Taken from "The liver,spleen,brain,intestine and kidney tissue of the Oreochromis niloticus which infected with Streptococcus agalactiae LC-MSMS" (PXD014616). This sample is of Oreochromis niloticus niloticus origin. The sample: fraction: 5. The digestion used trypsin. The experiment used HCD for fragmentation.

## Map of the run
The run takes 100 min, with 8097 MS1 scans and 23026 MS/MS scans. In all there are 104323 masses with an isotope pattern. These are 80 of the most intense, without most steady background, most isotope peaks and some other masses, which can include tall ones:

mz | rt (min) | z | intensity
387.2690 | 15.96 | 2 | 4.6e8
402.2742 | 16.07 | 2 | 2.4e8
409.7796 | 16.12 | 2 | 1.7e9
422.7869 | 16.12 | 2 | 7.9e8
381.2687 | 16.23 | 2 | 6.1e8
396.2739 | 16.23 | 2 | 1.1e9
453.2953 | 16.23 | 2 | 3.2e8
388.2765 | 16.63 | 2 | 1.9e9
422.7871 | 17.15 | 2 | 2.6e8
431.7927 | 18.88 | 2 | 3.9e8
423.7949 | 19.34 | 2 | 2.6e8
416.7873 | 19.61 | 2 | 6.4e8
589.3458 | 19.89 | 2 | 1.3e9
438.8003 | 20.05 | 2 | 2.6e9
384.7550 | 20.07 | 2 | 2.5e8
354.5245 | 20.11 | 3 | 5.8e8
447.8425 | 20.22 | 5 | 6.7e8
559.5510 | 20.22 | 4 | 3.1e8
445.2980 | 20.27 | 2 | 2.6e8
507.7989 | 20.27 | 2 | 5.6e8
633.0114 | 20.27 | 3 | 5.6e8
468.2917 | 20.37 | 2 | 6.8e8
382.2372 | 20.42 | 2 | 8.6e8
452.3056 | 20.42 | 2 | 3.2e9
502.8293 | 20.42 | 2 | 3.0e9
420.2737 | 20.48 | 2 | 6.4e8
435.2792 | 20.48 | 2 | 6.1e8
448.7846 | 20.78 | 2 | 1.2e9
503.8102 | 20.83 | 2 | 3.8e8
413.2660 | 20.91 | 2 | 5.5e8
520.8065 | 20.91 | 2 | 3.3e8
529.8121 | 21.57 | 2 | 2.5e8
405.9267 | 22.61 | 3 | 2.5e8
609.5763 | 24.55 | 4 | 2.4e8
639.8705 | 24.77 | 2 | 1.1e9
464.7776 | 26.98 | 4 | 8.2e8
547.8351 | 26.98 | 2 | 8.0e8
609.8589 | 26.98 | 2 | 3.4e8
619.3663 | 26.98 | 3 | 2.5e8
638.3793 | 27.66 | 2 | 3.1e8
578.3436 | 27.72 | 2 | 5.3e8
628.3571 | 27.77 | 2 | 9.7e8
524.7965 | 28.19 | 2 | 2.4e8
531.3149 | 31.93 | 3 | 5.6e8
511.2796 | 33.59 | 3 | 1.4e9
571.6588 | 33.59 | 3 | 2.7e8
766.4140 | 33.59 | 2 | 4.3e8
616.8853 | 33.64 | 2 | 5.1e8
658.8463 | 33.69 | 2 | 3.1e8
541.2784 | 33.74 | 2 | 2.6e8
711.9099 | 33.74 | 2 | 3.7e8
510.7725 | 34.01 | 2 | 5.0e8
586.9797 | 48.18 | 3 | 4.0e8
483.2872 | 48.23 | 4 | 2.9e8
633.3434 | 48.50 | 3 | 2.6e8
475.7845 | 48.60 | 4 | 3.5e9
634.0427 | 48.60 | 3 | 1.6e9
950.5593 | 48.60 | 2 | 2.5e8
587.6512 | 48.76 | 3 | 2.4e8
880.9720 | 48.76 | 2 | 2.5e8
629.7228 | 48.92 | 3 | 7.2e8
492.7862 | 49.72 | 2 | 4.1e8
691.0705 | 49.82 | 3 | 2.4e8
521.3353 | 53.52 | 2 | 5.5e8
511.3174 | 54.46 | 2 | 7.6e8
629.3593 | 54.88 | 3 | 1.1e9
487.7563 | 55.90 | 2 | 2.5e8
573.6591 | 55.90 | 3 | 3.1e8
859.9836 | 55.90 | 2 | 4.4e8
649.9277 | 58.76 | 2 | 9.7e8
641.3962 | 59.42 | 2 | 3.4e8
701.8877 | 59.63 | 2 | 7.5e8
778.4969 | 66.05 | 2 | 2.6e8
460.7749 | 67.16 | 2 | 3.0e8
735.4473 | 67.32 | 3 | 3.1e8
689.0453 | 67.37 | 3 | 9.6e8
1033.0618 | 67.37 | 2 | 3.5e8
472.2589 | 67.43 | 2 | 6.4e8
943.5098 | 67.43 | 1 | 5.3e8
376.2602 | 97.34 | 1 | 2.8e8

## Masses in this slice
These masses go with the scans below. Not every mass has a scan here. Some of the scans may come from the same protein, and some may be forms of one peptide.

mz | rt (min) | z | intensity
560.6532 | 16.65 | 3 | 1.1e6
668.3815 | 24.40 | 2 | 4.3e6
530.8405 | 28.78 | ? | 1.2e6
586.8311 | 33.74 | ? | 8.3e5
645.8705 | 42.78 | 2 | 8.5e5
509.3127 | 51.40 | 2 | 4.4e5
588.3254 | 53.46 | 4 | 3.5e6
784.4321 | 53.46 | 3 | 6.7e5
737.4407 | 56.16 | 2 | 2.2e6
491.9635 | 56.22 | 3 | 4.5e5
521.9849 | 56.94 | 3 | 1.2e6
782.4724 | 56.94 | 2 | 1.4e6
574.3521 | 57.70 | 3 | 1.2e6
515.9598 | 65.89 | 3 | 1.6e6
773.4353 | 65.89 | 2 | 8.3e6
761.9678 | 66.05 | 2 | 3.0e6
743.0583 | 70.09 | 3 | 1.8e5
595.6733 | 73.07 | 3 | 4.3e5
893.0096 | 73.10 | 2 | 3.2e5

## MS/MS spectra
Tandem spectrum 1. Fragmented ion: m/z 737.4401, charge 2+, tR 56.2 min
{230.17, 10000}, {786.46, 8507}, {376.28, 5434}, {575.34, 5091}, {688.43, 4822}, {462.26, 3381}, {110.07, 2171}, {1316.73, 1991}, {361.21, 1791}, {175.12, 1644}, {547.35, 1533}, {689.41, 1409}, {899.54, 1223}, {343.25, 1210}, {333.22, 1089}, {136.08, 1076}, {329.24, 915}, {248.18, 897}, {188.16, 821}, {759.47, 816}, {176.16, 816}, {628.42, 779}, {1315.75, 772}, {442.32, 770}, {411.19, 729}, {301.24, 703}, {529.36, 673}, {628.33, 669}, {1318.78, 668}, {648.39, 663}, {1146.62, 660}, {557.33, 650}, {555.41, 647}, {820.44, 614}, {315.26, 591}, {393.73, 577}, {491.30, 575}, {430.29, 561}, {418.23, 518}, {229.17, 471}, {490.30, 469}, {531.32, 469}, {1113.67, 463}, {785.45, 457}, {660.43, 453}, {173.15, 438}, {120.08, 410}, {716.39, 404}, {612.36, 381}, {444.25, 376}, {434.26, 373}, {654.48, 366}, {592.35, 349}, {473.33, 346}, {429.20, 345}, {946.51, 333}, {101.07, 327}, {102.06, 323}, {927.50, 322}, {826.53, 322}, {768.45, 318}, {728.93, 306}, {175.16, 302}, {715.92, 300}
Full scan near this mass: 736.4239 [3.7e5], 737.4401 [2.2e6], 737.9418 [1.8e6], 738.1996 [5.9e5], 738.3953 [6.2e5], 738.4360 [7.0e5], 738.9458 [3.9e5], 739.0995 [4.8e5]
Fragment annotation: tag ion 230.17 | y5 786.46 | y1 376.28 | b3 575.34 | b4 688.43 | b2 462.26 | b1 361.21 | a3 547.35 | y4 689.41 | y6 899.54 | a1 333.22 | int PPTD 411.19 | y5^2 393.73 | y2 491.30 | y8 1113.67 | a4 660.43 | b2-H2O 444.25 | a2 434.26 | y3 592.35 | y5-H2O 768.45 | prec-NH3^2 728.93
Candidate peptides:
1. (+229.16)-MTILPPTDK(+229.16) (confident, 99%)

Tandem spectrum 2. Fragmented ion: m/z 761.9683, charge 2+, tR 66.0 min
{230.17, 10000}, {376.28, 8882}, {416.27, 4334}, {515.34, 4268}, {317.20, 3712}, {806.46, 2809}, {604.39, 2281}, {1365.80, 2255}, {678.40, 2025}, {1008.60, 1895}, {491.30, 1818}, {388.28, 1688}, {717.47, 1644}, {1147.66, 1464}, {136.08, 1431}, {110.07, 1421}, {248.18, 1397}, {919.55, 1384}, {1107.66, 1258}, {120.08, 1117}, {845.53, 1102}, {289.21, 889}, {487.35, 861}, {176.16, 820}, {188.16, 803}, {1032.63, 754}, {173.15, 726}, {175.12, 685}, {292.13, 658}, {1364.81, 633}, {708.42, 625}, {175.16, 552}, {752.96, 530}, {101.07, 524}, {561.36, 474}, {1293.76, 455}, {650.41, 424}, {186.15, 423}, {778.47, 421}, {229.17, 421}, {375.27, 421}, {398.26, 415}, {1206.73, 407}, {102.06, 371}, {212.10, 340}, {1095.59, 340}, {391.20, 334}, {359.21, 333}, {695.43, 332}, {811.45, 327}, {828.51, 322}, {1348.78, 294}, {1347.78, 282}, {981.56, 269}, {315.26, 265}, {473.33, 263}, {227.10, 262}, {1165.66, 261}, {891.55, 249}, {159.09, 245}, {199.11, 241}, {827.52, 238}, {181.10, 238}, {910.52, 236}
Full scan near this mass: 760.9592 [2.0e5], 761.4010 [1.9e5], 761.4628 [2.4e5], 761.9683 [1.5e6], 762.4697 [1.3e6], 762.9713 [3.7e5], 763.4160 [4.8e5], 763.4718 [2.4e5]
Fragment annotation: none
Candidate peptides: unknown

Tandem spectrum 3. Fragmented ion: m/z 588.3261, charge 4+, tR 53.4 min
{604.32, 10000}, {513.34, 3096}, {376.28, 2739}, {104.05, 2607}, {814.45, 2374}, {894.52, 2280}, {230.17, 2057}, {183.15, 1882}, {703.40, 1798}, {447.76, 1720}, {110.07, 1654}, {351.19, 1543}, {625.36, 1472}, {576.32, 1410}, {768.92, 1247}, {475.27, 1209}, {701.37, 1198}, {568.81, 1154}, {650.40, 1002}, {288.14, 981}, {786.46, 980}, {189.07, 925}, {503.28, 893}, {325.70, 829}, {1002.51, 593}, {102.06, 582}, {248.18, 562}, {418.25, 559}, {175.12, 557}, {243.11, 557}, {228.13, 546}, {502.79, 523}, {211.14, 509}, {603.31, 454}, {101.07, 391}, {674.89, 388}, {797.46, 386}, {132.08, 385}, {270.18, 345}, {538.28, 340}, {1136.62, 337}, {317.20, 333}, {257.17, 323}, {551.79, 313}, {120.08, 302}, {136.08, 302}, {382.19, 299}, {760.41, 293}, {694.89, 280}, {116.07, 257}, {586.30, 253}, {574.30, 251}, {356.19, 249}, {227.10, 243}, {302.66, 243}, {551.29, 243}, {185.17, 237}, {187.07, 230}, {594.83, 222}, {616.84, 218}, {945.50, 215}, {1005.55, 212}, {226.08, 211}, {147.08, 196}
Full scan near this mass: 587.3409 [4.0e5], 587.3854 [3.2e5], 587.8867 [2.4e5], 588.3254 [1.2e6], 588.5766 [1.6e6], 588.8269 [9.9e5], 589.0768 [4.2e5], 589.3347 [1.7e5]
Fragment annotation: b4 604.32 | y2 513.34 | y1 376.28 | M immonium 104.05 | b6 814.45 | y5 894.52 | tag ion 230.17 | int PI-CO 183.15 | y10^2 703.40 | y5^2 447.76 | H immonium 110.07 | y8^2 625.36 | a4 576.32 | y11^2 768.92 | b3 475.27 | b5 701.37 | y7^2 568.81 | y3 650.40 | int MGV 288.14 | a6 786.46 | int MG 189.07 | y6-NH3^2 503.28 | y3^2 325.70 | b8 1002.51 | E immonium 102.06 | b2 418.25 | int NQ 243.11 | int IN 228.13 | int PI 211.14 | Q immonium 101.07 | y9^2 674.89 | y4 797.46 | int GVI 270.18 | y7 1136.62 | b1 317.20 | y2^2 257.17 | F immonium 120.08 | int PFH 382.19 | y11-NH3^2 760.41 | y10-NH3^2 694.89 | b4-H2O 586.30 | int INQ 356.19 | int EP 227.10 | int GE 187.07 | y8-NH3^2 616.84 | b7 945.50 | y6-NH3 1005.55
Candidate peptides:
1. (+229.16)-STGEPIMGVINQPFHHK(+229.16) (confident, 99%)

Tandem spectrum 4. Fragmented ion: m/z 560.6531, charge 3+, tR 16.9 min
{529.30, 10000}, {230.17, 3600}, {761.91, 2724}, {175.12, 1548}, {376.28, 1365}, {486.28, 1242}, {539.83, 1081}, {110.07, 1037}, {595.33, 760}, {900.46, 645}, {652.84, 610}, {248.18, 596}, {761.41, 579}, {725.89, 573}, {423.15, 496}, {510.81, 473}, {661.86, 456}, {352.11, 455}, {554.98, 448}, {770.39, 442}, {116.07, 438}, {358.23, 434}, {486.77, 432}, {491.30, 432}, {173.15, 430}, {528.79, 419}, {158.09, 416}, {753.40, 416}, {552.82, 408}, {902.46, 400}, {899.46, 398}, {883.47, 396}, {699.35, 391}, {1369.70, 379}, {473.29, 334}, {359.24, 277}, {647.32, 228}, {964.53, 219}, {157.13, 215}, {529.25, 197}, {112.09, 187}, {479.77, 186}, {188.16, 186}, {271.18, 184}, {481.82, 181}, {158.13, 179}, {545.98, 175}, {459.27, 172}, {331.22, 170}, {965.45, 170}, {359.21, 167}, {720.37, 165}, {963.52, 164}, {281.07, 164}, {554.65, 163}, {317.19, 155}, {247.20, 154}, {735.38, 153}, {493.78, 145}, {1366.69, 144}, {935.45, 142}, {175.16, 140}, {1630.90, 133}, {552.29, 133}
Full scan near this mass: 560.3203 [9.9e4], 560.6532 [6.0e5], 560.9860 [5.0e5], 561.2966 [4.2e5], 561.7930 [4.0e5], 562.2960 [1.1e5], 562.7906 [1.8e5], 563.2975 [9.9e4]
Fragment annotation: b5-NH3^2 529.30 | tag ion 230.17 | y1 376.28 | b6^2 595.33 | b7^2 652.84 | prec-NH3^3 554.98 | b1 358.23 | y2 491.30 | b4^2 473.29 | prec-H2O^3 554.65 | y4 735.38
Candidate peptides:
1. (+229.16)-QK(+229.16)TEEDDK(+229.16) (fairly confident, 95%)

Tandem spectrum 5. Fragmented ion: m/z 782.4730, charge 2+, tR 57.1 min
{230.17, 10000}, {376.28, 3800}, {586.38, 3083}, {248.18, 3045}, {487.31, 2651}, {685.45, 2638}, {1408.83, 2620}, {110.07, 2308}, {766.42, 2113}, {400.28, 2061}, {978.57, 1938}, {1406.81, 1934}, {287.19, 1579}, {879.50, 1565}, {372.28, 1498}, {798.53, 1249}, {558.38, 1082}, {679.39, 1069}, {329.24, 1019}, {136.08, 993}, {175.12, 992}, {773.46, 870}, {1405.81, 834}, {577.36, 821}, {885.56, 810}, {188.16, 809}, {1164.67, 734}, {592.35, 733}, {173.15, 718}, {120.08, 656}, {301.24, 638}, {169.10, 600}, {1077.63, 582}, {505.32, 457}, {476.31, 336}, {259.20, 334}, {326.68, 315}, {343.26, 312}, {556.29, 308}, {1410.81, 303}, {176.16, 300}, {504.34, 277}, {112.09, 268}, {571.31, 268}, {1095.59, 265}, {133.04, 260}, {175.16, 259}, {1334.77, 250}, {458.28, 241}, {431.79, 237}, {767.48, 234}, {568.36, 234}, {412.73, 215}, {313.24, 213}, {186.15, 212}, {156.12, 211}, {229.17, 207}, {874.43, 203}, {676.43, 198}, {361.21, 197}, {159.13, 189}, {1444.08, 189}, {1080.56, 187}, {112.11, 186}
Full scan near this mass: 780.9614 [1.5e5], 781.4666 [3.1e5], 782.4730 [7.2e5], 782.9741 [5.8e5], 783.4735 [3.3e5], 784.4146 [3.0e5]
Fragment annotation: tag ion 230.17 | y1 376.28 | b4 586.38 | b3 487.31 | b5 685.45 | y5 766.42 | b2 400.28 | y7 978.57 | b1 287.19 | y6 879.50 | a2 372.28 | b6 798.53 | a4 558.38 | y4 679.39 | prec-H2O^2 773.46 | b7 885.56 | y9 1164.67 | y3 592.35 | y8 1077.63 | y2 505.32 | a1 259.20 | b4-H2O 568.36
Candidate peptides:
1. (+229.16)-GLSVVLSSSEK(+229.16) (confident, 99%)

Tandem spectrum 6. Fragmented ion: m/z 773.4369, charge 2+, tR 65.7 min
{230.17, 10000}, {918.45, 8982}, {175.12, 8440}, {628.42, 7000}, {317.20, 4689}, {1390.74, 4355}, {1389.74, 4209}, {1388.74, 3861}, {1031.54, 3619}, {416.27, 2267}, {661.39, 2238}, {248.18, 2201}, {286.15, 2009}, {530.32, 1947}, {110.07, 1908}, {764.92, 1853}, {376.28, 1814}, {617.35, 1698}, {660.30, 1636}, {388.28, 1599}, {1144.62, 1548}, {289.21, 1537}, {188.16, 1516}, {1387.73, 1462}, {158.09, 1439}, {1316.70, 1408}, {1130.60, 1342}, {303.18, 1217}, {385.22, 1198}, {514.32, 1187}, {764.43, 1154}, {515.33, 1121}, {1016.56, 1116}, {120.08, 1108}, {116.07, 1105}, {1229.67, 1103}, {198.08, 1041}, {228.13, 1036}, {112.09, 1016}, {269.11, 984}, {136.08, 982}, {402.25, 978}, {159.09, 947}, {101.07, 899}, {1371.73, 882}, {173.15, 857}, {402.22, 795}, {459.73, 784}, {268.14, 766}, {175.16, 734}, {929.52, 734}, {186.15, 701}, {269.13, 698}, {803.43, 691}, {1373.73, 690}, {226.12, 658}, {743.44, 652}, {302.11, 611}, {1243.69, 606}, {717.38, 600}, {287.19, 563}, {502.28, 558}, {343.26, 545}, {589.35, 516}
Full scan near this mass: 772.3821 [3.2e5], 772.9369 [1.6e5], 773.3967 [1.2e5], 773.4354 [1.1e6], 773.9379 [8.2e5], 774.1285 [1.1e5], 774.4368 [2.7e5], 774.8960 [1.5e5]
Fragment annotation: tag ion 230.17 | b6 918.45 | y1 175.12 | y5 628.42 | b1 317.20 | b7 1031.54 | b2 416.27 | y2-NH3 286.15 | b3 530.32 | prec-NH3^2 764.92 | b4 617.35 | a2 388.28 | b8 1144.62 | a1 289.21 | y1-NH3 158.09 | y9 1130.60 | y2 303.18 | y3-NH3 385.22 | prec-H2O^2 764.43 | y4 515.33 | y8 1016.56 | y10 1229.67 | int VQ 228.13 | R-NH3 immonium 112.09 | y3 402.25 | W immonium 159.09 | Q immonium 101.07 | y7 929.52 | b5 803.43 | y6 743.44 | int WD 302.11 | b9 1243.69 | a4 589.35
Candidate peptides:
1. (+229.16)-SVNSWDIIVQR (confident, 99%)

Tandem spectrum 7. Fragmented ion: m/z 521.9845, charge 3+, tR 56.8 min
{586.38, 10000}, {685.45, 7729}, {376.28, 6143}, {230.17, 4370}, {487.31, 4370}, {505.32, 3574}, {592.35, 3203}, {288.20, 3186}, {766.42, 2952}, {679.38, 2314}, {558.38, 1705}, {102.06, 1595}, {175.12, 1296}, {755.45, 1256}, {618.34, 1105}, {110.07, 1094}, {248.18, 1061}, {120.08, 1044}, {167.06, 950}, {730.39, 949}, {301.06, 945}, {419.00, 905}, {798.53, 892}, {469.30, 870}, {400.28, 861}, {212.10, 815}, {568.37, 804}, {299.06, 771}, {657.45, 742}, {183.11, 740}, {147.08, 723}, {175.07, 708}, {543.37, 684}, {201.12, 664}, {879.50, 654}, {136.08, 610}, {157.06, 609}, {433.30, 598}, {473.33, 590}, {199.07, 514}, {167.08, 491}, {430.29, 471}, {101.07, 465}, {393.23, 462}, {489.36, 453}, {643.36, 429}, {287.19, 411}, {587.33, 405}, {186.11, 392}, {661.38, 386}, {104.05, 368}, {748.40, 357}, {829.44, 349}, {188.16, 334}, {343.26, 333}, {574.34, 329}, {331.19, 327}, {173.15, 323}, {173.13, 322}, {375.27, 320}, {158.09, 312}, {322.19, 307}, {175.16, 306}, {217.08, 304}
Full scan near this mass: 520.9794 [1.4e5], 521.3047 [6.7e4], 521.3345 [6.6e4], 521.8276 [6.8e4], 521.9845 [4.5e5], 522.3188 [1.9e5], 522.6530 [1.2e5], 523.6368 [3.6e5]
Same neutral mass as scan 5, in a different charge state and at about the same time. Shared peaks include that scan's b5, b6, y1, y2, y3, y4, y5 and y6.
Fragment annotation: b4 586.38 | b5 685.45 | y1 376.28 | tag ion 230.17 | b3 487.31 | y2 505.32 | y3 592.35 | y5 766.42 | y4 679.38 | a4 558.38 | E immonium 102.06 | b6 798.53 | b3-H2O 469.30 | b2 400.28 | b4-H2O 568.37 | a5 657.45 | int LS-H2O 183.11 | int SS-CO 147.08 | int SS 175.07 | int LS 201.12 | y6 879.50 | int SS-H2O 157.06 | int SE-H2O 199.07 | b1 287.19 | y4-H2O 661.38 | y5-H2O 748.40 | y3-H2O 574.34 | y4-H2O^2 331.19 | int LS-CO 173.13 | int SE 217.08
Candidate peptides:
1. (+229.16)-GLSVVLSSSEK(+229.16) (confident, 99%)

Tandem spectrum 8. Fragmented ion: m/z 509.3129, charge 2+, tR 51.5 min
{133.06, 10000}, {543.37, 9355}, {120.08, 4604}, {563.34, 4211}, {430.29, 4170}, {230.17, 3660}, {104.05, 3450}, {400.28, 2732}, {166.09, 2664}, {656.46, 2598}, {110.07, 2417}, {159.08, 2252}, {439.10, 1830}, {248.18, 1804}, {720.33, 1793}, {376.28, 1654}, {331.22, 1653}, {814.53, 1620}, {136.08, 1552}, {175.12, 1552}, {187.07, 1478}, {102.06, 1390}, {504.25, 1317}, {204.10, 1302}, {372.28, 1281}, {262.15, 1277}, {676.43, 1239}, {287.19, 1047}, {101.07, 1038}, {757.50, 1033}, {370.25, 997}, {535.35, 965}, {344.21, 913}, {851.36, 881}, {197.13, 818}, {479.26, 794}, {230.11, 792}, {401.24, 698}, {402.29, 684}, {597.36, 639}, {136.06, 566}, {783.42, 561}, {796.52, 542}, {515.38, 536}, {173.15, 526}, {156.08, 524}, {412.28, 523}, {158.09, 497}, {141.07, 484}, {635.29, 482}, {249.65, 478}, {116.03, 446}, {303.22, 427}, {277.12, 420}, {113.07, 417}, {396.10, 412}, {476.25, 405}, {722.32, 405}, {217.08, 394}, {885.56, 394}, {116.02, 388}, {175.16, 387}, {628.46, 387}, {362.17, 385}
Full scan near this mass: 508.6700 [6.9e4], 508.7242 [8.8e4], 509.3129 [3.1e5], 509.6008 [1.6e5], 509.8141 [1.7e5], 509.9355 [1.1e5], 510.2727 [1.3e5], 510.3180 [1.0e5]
Fragment annotation: y1 133.06 | b3 543.37 | b2 430.29 | tag ion 230.17 | b4 656.46 | b1 331.22 | b6 814.53 | y2-NH3 187.07 | y2 204.10 | b5 757.50 | int TGA 230.11 | a2 402.29 | b6-H2O 796.52 | a3 515.38 | b2-H2O 412.28 | y1-NH3 116.03 | a1 303.22 | b7 885.56 | a4 628.46 | y4 362.17
Candidate peptides:
1. (+229.16)-TVLITGAN (confident, 99%)

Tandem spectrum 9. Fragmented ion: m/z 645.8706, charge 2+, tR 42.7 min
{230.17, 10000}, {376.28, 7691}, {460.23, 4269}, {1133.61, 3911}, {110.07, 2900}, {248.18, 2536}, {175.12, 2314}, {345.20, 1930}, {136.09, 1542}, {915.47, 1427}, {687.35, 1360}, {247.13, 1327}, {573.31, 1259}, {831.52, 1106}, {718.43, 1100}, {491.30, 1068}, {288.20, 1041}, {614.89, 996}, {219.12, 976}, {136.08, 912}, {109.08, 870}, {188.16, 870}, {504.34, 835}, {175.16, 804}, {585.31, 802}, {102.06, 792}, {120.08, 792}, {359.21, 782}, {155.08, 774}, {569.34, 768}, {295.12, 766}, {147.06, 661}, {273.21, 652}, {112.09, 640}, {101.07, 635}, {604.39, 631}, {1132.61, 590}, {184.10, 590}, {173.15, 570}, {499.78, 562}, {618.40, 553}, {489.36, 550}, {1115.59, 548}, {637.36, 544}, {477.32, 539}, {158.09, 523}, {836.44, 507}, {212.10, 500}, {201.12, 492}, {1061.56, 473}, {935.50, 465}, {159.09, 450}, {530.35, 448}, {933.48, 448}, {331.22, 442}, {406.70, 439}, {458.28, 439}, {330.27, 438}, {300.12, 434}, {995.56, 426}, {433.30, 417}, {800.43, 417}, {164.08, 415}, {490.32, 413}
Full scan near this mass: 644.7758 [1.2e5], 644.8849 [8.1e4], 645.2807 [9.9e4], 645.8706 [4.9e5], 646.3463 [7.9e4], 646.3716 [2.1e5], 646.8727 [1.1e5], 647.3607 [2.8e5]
Fragment annotation: tag ion 230.17 | y1 376.28 | b2 460.23 | b1 345.20 | b6 915.47 | b4 687.35 | b3 573.31 | y5 831.52 | y4 718.43 | y2 491.30 | y3 604.39 | prec-NH3^2 637.36 | b5 800.43
Candidate peptides:
1. (+229.16)-DDINIDK(+229.16) (confident, 99%)

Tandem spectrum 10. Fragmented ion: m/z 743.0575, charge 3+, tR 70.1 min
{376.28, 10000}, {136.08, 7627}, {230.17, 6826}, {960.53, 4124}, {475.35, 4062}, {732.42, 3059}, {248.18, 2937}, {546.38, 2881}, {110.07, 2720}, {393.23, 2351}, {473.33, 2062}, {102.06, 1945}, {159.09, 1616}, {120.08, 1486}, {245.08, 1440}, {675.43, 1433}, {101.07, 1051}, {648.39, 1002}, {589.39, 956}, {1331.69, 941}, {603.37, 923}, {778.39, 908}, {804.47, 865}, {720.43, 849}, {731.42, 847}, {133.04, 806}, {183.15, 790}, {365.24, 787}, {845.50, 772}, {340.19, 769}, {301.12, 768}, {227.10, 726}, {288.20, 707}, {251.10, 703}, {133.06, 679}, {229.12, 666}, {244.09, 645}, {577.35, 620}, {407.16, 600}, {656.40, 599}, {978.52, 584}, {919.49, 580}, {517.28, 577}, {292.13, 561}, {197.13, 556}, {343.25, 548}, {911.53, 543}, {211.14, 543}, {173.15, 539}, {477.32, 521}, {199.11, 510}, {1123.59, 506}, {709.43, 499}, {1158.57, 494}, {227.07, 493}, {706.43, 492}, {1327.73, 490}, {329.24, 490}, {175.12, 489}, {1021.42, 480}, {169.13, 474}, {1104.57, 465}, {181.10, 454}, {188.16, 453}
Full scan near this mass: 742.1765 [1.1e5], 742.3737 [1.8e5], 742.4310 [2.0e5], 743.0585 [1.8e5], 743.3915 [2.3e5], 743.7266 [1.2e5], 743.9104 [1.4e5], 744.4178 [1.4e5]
Fragment annotation: y1 376.28 | Y immonium 136.08 | tag ion 230.17 | b6 960.53 | y2 475.35 | b4 732.42 | y3 546.38 | b1 393.23 | E immonium 102.06 | int DE 245.08 | y4 675.43 | Q immonium 101.07 | b3 603.37 | y5 804.47 | int PL-CO 183.15 | a1 365.24 | b5 845.50 | int PLE 340.19 | int GQD 301.12 | int ID 229.12 | int QD 244.09 | y6 919.49 | int PL 211.14 | b7 1123.59 | int DE-H2O 227.07 | y8 1104.57
Candidate peptides:
1. (+229.16)-YPLEIDYGQDEEAVK(+229.16) (confident, 99%)

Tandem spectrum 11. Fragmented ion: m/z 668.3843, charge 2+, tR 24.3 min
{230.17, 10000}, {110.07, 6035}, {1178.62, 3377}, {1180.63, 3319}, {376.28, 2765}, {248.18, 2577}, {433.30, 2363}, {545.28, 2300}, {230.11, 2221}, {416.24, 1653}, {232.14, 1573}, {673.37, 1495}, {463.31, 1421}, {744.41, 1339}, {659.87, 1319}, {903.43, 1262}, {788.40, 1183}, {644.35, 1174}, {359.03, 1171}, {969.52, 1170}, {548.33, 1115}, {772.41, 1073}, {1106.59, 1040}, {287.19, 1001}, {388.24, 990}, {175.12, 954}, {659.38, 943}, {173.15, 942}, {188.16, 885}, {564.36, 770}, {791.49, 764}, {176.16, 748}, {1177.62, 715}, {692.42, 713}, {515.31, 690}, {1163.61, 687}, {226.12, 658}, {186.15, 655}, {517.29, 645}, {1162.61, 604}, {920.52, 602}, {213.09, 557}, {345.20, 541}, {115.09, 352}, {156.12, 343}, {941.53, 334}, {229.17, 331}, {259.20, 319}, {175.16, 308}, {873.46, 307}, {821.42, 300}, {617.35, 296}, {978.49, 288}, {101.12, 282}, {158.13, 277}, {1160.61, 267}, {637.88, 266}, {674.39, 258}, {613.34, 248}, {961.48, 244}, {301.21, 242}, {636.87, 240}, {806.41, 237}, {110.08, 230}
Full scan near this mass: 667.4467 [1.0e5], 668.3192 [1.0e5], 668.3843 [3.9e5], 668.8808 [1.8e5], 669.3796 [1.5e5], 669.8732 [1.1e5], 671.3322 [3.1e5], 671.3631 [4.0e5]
Fragment annotation: tag ion 230.17 | y1 376.28 | b3 545.28 | b2 416.24 | y2 463.31 | a5 744.41 | prec-NH3^2 659.87 | b4 644.35 | b5 772.41 | b1 287.19 | a2 388.24 | prec-H2O^2 659.38 | y3 564.36 | y5 791.49 | y4 692.42 | a3 517.29 | y6 920.52 | a1 259.20 | b6 873.46
Candidate peptides:
1. (+229.16)-GEEVQTSK(+229.16) (confident, 99%)

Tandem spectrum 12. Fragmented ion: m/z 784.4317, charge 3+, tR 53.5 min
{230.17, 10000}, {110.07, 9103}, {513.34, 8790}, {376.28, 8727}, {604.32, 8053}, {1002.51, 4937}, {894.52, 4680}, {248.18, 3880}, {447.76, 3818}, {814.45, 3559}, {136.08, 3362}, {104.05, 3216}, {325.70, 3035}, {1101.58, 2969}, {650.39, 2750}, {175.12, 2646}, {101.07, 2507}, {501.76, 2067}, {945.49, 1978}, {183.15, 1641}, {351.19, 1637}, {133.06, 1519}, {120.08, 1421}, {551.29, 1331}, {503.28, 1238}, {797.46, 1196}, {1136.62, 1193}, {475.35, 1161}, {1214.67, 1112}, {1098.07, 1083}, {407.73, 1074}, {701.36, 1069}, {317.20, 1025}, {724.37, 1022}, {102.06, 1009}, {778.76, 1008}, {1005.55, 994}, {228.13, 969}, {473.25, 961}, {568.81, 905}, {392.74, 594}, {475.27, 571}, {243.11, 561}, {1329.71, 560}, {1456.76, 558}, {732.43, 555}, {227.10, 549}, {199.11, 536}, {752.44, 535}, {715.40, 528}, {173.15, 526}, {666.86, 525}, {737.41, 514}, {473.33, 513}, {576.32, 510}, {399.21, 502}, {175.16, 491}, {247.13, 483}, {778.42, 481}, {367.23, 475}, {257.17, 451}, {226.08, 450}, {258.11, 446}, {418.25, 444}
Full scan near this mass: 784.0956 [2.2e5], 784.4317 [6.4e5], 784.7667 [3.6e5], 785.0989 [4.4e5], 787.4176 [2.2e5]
Fragment annotation: tag ion 230.17 | H immonium 110.07 | y2 513.34 | y1 376.28 | b4 604.32 | b8 1002.51 | y5 894.52 | y5^2 447.76 | b6 814.45 | M immonium 104.05 | y3^2 325.70 | b9 1101.58 | y3 650.39 | Q immonium 101.07 | b7 945.49 | F immonium 120.08 | y6-NH3^2 503.28 | y4 797.46 | y7 1136.62 | b10 1214.67 | b5 701.36 | b1 317.20 | E immonium 102.06 | prec-NH3^3+i 778.76 | y6-NH3 1005.55 | int IN 228.13 | y7^2 568.81 | b3 475.27 | int NQ 243.11 | b12 1456.76 | int EP 227.10 | int EP-CO 199.11 | a4 576.32 | int PIMG 399.21 | prec-NH3^3 778.42 | y2^2 257.17 | b2 418.25
Candidate peptides:
1. (+229.16)-STGEPIMGVINQPFHHK(+229.16) picked at isotope +1 (confident, 99%)

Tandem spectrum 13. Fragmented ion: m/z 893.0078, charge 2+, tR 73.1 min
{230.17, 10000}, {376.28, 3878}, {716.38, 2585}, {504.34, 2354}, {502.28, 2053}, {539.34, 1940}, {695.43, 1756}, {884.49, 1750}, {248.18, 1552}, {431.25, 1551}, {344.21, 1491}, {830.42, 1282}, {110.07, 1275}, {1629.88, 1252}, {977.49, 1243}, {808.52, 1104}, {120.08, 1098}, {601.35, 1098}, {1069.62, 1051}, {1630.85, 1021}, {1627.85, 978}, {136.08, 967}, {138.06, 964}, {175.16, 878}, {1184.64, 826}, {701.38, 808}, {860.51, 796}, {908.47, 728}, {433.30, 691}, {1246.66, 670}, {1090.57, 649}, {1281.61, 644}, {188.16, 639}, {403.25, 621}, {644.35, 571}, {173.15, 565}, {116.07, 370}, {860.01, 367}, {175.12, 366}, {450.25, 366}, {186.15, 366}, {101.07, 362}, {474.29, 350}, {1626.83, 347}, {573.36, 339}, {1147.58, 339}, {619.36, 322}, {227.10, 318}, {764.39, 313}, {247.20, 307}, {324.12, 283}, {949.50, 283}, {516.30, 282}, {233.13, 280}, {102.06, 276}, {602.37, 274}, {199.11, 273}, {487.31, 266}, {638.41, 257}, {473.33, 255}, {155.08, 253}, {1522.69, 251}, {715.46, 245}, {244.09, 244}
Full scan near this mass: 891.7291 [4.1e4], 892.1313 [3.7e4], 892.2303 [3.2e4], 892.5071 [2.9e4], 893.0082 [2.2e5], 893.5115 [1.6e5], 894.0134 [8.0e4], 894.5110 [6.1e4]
Fragment annotation: tag ion 230.17 | y1 376.28 | b5 716.38 | b3 502.28 | y2 539.34 | y4 695.43 | prec-NH3^2 884.49 | b2 431.25 | b1 344.21 | b6 830.42 | b7 977.49 | y5 808.52 | F immonium 120.08 | b4 601.35 | y7 1069.62 | Y immonium 136.08 | y8 1184.64 | b10 1246.66 | b8 1090.57 | a2 403.25 | a3 474.29 | a4 573.36 | b9 1147.58 | a7 949.50 | y3 638.41
Candidate peptides:
1. (+229.16)-NSAVDNFLGVYK(+229.16) (fairly confident, 90%)

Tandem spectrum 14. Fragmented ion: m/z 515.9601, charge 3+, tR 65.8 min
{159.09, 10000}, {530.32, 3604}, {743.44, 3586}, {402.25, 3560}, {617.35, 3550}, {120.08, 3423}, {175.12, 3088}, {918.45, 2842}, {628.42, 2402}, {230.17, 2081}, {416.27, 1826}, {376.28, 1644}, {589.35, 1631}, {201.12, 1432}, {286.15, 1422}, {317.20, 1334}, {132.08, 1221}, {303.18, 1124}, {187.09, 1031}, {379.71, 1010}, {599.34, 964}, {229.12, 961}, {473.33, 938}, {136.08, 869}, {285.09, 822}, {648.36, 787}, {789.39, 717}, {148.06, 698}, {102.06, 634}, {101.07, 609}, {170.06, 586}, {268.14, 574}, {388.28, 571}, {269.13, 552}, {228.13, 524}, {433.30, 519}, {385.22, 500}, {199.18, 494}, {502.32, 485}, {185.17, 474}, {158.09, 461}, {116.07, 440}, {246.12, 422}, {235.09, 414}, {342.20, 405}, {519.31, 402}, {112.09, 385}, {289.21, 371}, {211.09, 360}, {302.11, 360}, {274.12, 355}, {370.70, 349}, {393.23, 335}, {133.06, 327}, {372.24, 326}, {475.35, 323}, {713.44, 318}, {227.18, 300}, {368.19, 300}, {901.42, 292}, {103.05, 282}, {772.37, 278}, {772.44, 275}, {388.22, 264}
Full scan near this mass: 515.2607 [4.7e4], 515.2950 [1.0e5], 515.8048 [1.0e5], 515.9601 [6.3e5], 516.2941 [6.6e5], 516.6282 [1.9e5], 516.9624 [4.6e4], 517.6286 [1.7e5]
Same neutral mass as scan 6, at another charge and at about the same time. Shared peaks include that scan's b3, b4, b6, y1, y2, y3, y5 and y6.
Fragment annotation: W immonium 159.09 | b3 530.32 | y6 743.44 | y3 402.25 | b4 617.35 | y1 175.12 | b6 918.45 | y5 628.42 | tag ion 230.17 | b2 416.27 | a4 589.35 | int DI-CO 201.12 | y2-NH3 286.15 | b1 317.20 | y2 303.18 | b4-H2O 599.34 | int DI 229.12 | Q immonium 101.07 | a2 388.28 | int VQ 228.13 | y3-NH3 385.22 | int II-CO 199.18 | a3 502.32 | y1-NH3 158.09 | int SW-CO 246.12 | int DII 342.20 | R-NH3 immonium 112.09 | a1 289.21 | int WD 302.11 | int SW 274.12 | int II 227.18 | b6-NH3 901.42
Candidate peptides:
1. (+229.16)-SVNSWDIIVQR (confident, 99%)

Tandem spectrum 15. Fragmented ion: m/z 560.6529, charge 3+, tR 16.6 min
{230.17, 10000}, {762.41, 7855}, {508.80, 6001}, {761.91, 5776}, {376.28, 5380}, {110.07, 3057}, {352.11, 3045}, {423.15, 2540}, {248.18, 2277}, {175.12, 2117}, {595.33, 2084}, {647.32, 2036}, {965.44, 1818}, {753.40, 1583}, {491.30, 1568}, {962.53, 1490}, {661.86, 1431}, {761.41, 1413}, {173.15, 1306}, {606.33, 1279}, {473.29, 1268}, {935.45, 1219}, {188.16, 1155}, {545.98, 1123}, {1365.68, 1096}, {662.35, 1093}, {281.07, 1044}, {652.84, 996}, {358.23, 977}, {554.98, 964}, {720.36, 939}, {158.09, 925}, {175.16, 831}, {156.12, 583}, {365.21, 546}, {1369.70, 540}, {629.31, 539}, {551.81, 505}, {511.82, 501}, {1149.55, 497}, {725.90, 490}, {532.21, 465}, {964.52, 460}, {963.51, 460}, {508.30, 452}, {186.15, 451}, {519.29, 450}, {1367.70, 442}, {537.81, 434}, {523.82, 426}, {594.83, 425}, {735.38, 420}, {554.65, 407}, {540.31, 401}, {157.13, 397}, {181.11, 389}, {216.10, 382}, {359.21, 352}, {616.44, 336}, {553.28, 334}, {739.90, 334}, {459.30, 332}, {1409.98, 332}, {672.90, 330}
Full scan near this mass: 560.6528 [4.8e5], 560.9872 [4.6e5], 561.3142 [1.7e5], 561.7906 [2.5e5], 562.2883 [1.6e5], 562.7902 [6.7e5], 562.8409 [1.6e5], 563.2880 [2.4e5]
Same precursor as scan 4 and at about the same time. The peaks in common include scan 4's b1, b4^2, b6^2, b7^2, y1, y2 and y4.
Fragment annotation: tag ion 230.17 | y1 376.28 | b6^2 595.33 | y2 491.30 | y3 606.33 | b4^2 473.29 | b7^2 652.84 | b1 358.23 | prec-NH3^3 554.98 | b5^2 537.81 | y4 735.38 | prec-H2O^3 554.65
Candidate peptides:
1. (+229.16)-QK(+229.16)TEEDDK(+229.16) (confident, 99%)

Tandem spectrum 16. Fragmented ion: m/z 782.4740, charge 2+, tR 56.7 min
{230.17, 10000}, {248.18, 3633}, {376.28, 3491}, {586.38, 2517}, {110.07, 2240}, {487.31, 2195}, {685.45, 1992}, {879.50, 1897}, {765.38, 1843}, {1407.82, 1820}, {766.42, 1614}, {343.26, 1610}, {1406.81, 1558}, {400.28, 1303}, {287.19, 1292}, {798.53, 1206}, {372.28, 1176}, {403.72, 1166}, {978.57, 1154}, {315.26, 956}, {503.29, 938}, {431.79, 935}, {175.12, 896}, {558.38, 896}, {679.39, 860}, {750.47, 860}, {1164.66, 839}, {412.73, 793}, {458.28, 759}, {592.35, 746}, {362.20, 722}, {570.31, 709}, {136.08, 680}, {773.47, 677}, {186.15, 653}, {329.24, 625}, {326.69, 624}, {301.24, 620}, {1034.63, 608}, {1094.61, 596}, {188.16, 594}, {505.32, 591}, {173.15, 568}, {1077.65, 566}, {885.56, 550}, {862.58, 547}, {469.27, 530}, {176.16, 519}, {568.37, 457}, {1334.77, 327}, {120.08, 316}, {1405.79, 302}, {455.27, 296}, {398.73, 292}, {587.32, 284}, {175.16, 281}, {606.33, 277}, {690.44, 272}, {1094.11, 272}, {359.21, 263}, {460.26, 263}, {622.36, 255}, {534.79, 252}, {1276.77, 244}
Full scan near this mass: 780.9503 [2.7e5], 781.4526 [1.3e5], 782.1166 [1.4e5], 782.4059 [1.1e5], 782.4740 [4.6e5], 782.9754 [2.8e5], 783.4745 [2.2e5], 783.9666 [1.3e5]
Same neutral mass as scan 7, in a different charge state and at about the same time. Recurring here: scan 7's b5, b6, y1, y2, y3, y4, y5 and y6.
Fragment annotation: tag ion 230.17 | y1 376.28 | b4 586.38 | b3 487.31 | b5 685.45 | y6 879.50 | y5 766.42 | b2 400.28 | b1 287.19 | b6 798.53 | a2 372.28 | y7 978.57 | a4 558.38 | y4 679.39 | y9 1164.66 | y3 592.35 | prec-H2O^2 773.47 | y2 505.32 | y8 1077.65 | b7 885.56 | b4-H2O 568.37
Candidate peptides:
1. (+229.16)-GLSVVLSSSEK(+229.16) (confident, 99%)

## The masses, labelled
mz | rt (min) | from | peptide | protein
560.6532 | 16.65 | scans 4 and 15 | (+229.16)-QK(+229.16)TEEDDK(+229.16) | PARP1
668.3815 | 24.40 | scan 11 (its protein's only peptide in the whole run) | (+229.16)-GEEVQTSK(+229.16) | EDF1 (rests on one peptide)
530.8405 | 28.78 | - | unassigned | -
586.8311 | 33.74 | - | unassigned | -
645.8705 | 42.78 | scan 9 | (+229.16)-DDINIDK(+229.16) | si:ch211-107o10.3
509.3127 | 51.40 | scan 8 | (+229.16)-TVLITGAN | si:ch211-107o10.3
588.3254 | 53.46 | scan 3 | (+229.16)-STGEPIMGVINQPFHHK(+229.16) | INPP1
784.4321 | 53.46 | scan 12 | (+229.16)-STGEPIMGVINQPFHHK(+229.16) picked at isotope +1 | INPP1
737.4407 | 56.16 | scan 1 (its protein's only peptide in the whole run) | (+229.16)-MTILPPTDK(+229.16) | GPT (rests on one peptide)
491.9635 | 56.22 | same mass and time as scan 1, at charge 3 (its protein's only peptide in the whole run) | (+229.16)-MTILPPTDK(+229.16) | GPT (rests on one peptide)
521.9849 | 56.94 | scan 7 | (+229.16)-GLSVVLSSSEK(+229.16) | INPP1
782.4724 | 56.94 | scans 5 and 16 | (+229.16)-GLSVVLSSSEK(+229.16) | INPP1
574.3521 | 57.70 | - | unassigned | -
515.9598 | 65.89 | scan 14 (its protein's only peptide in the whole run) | (+229.16)-SVNSWDIIVQR | EIF3D (rests on one peptide)
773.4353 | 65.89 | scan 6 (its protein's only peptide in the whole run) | (+229.16)-SVNSWDIIVQR | EIF3D (rests on one peptide)
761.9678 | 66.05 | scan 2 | unassigned | -
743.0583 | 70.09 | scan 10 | (+229.16)-YPLEIDYGQDEEAVK(+229.16) | PARP1
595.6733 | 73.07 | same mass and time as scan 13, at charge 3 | (+229.16)-NSAVDNFLGVYK(+229.16) | PARP1
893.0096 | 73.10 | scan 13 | (+229.16)-NSAVDNFLGVYK(+229.16) | PARP1

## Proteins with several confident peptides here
- Scans 3, 5, 7, 12 and 16: 2 peptides of Inositol polyphosphate 1-phosphatase (INPP1, I3KT02). These scans cover residues 192-208 and 243-253 of its 377 residues.
- Scans 4, 10, 13 and 15: 3 peptides of Poly [ADP-ribose] polymerase (PARP1, A0A669EU31). These scans cover residues 220-227, 617-628 and 648-662 of its 1023 residues.
- Scans 8 and 9: 2 peptides of Si:ch211-107o10.3 (si:ch211-107o10.3, A0A669B336). These scans cover residues 51-58 and 196-202 of its 329 residues.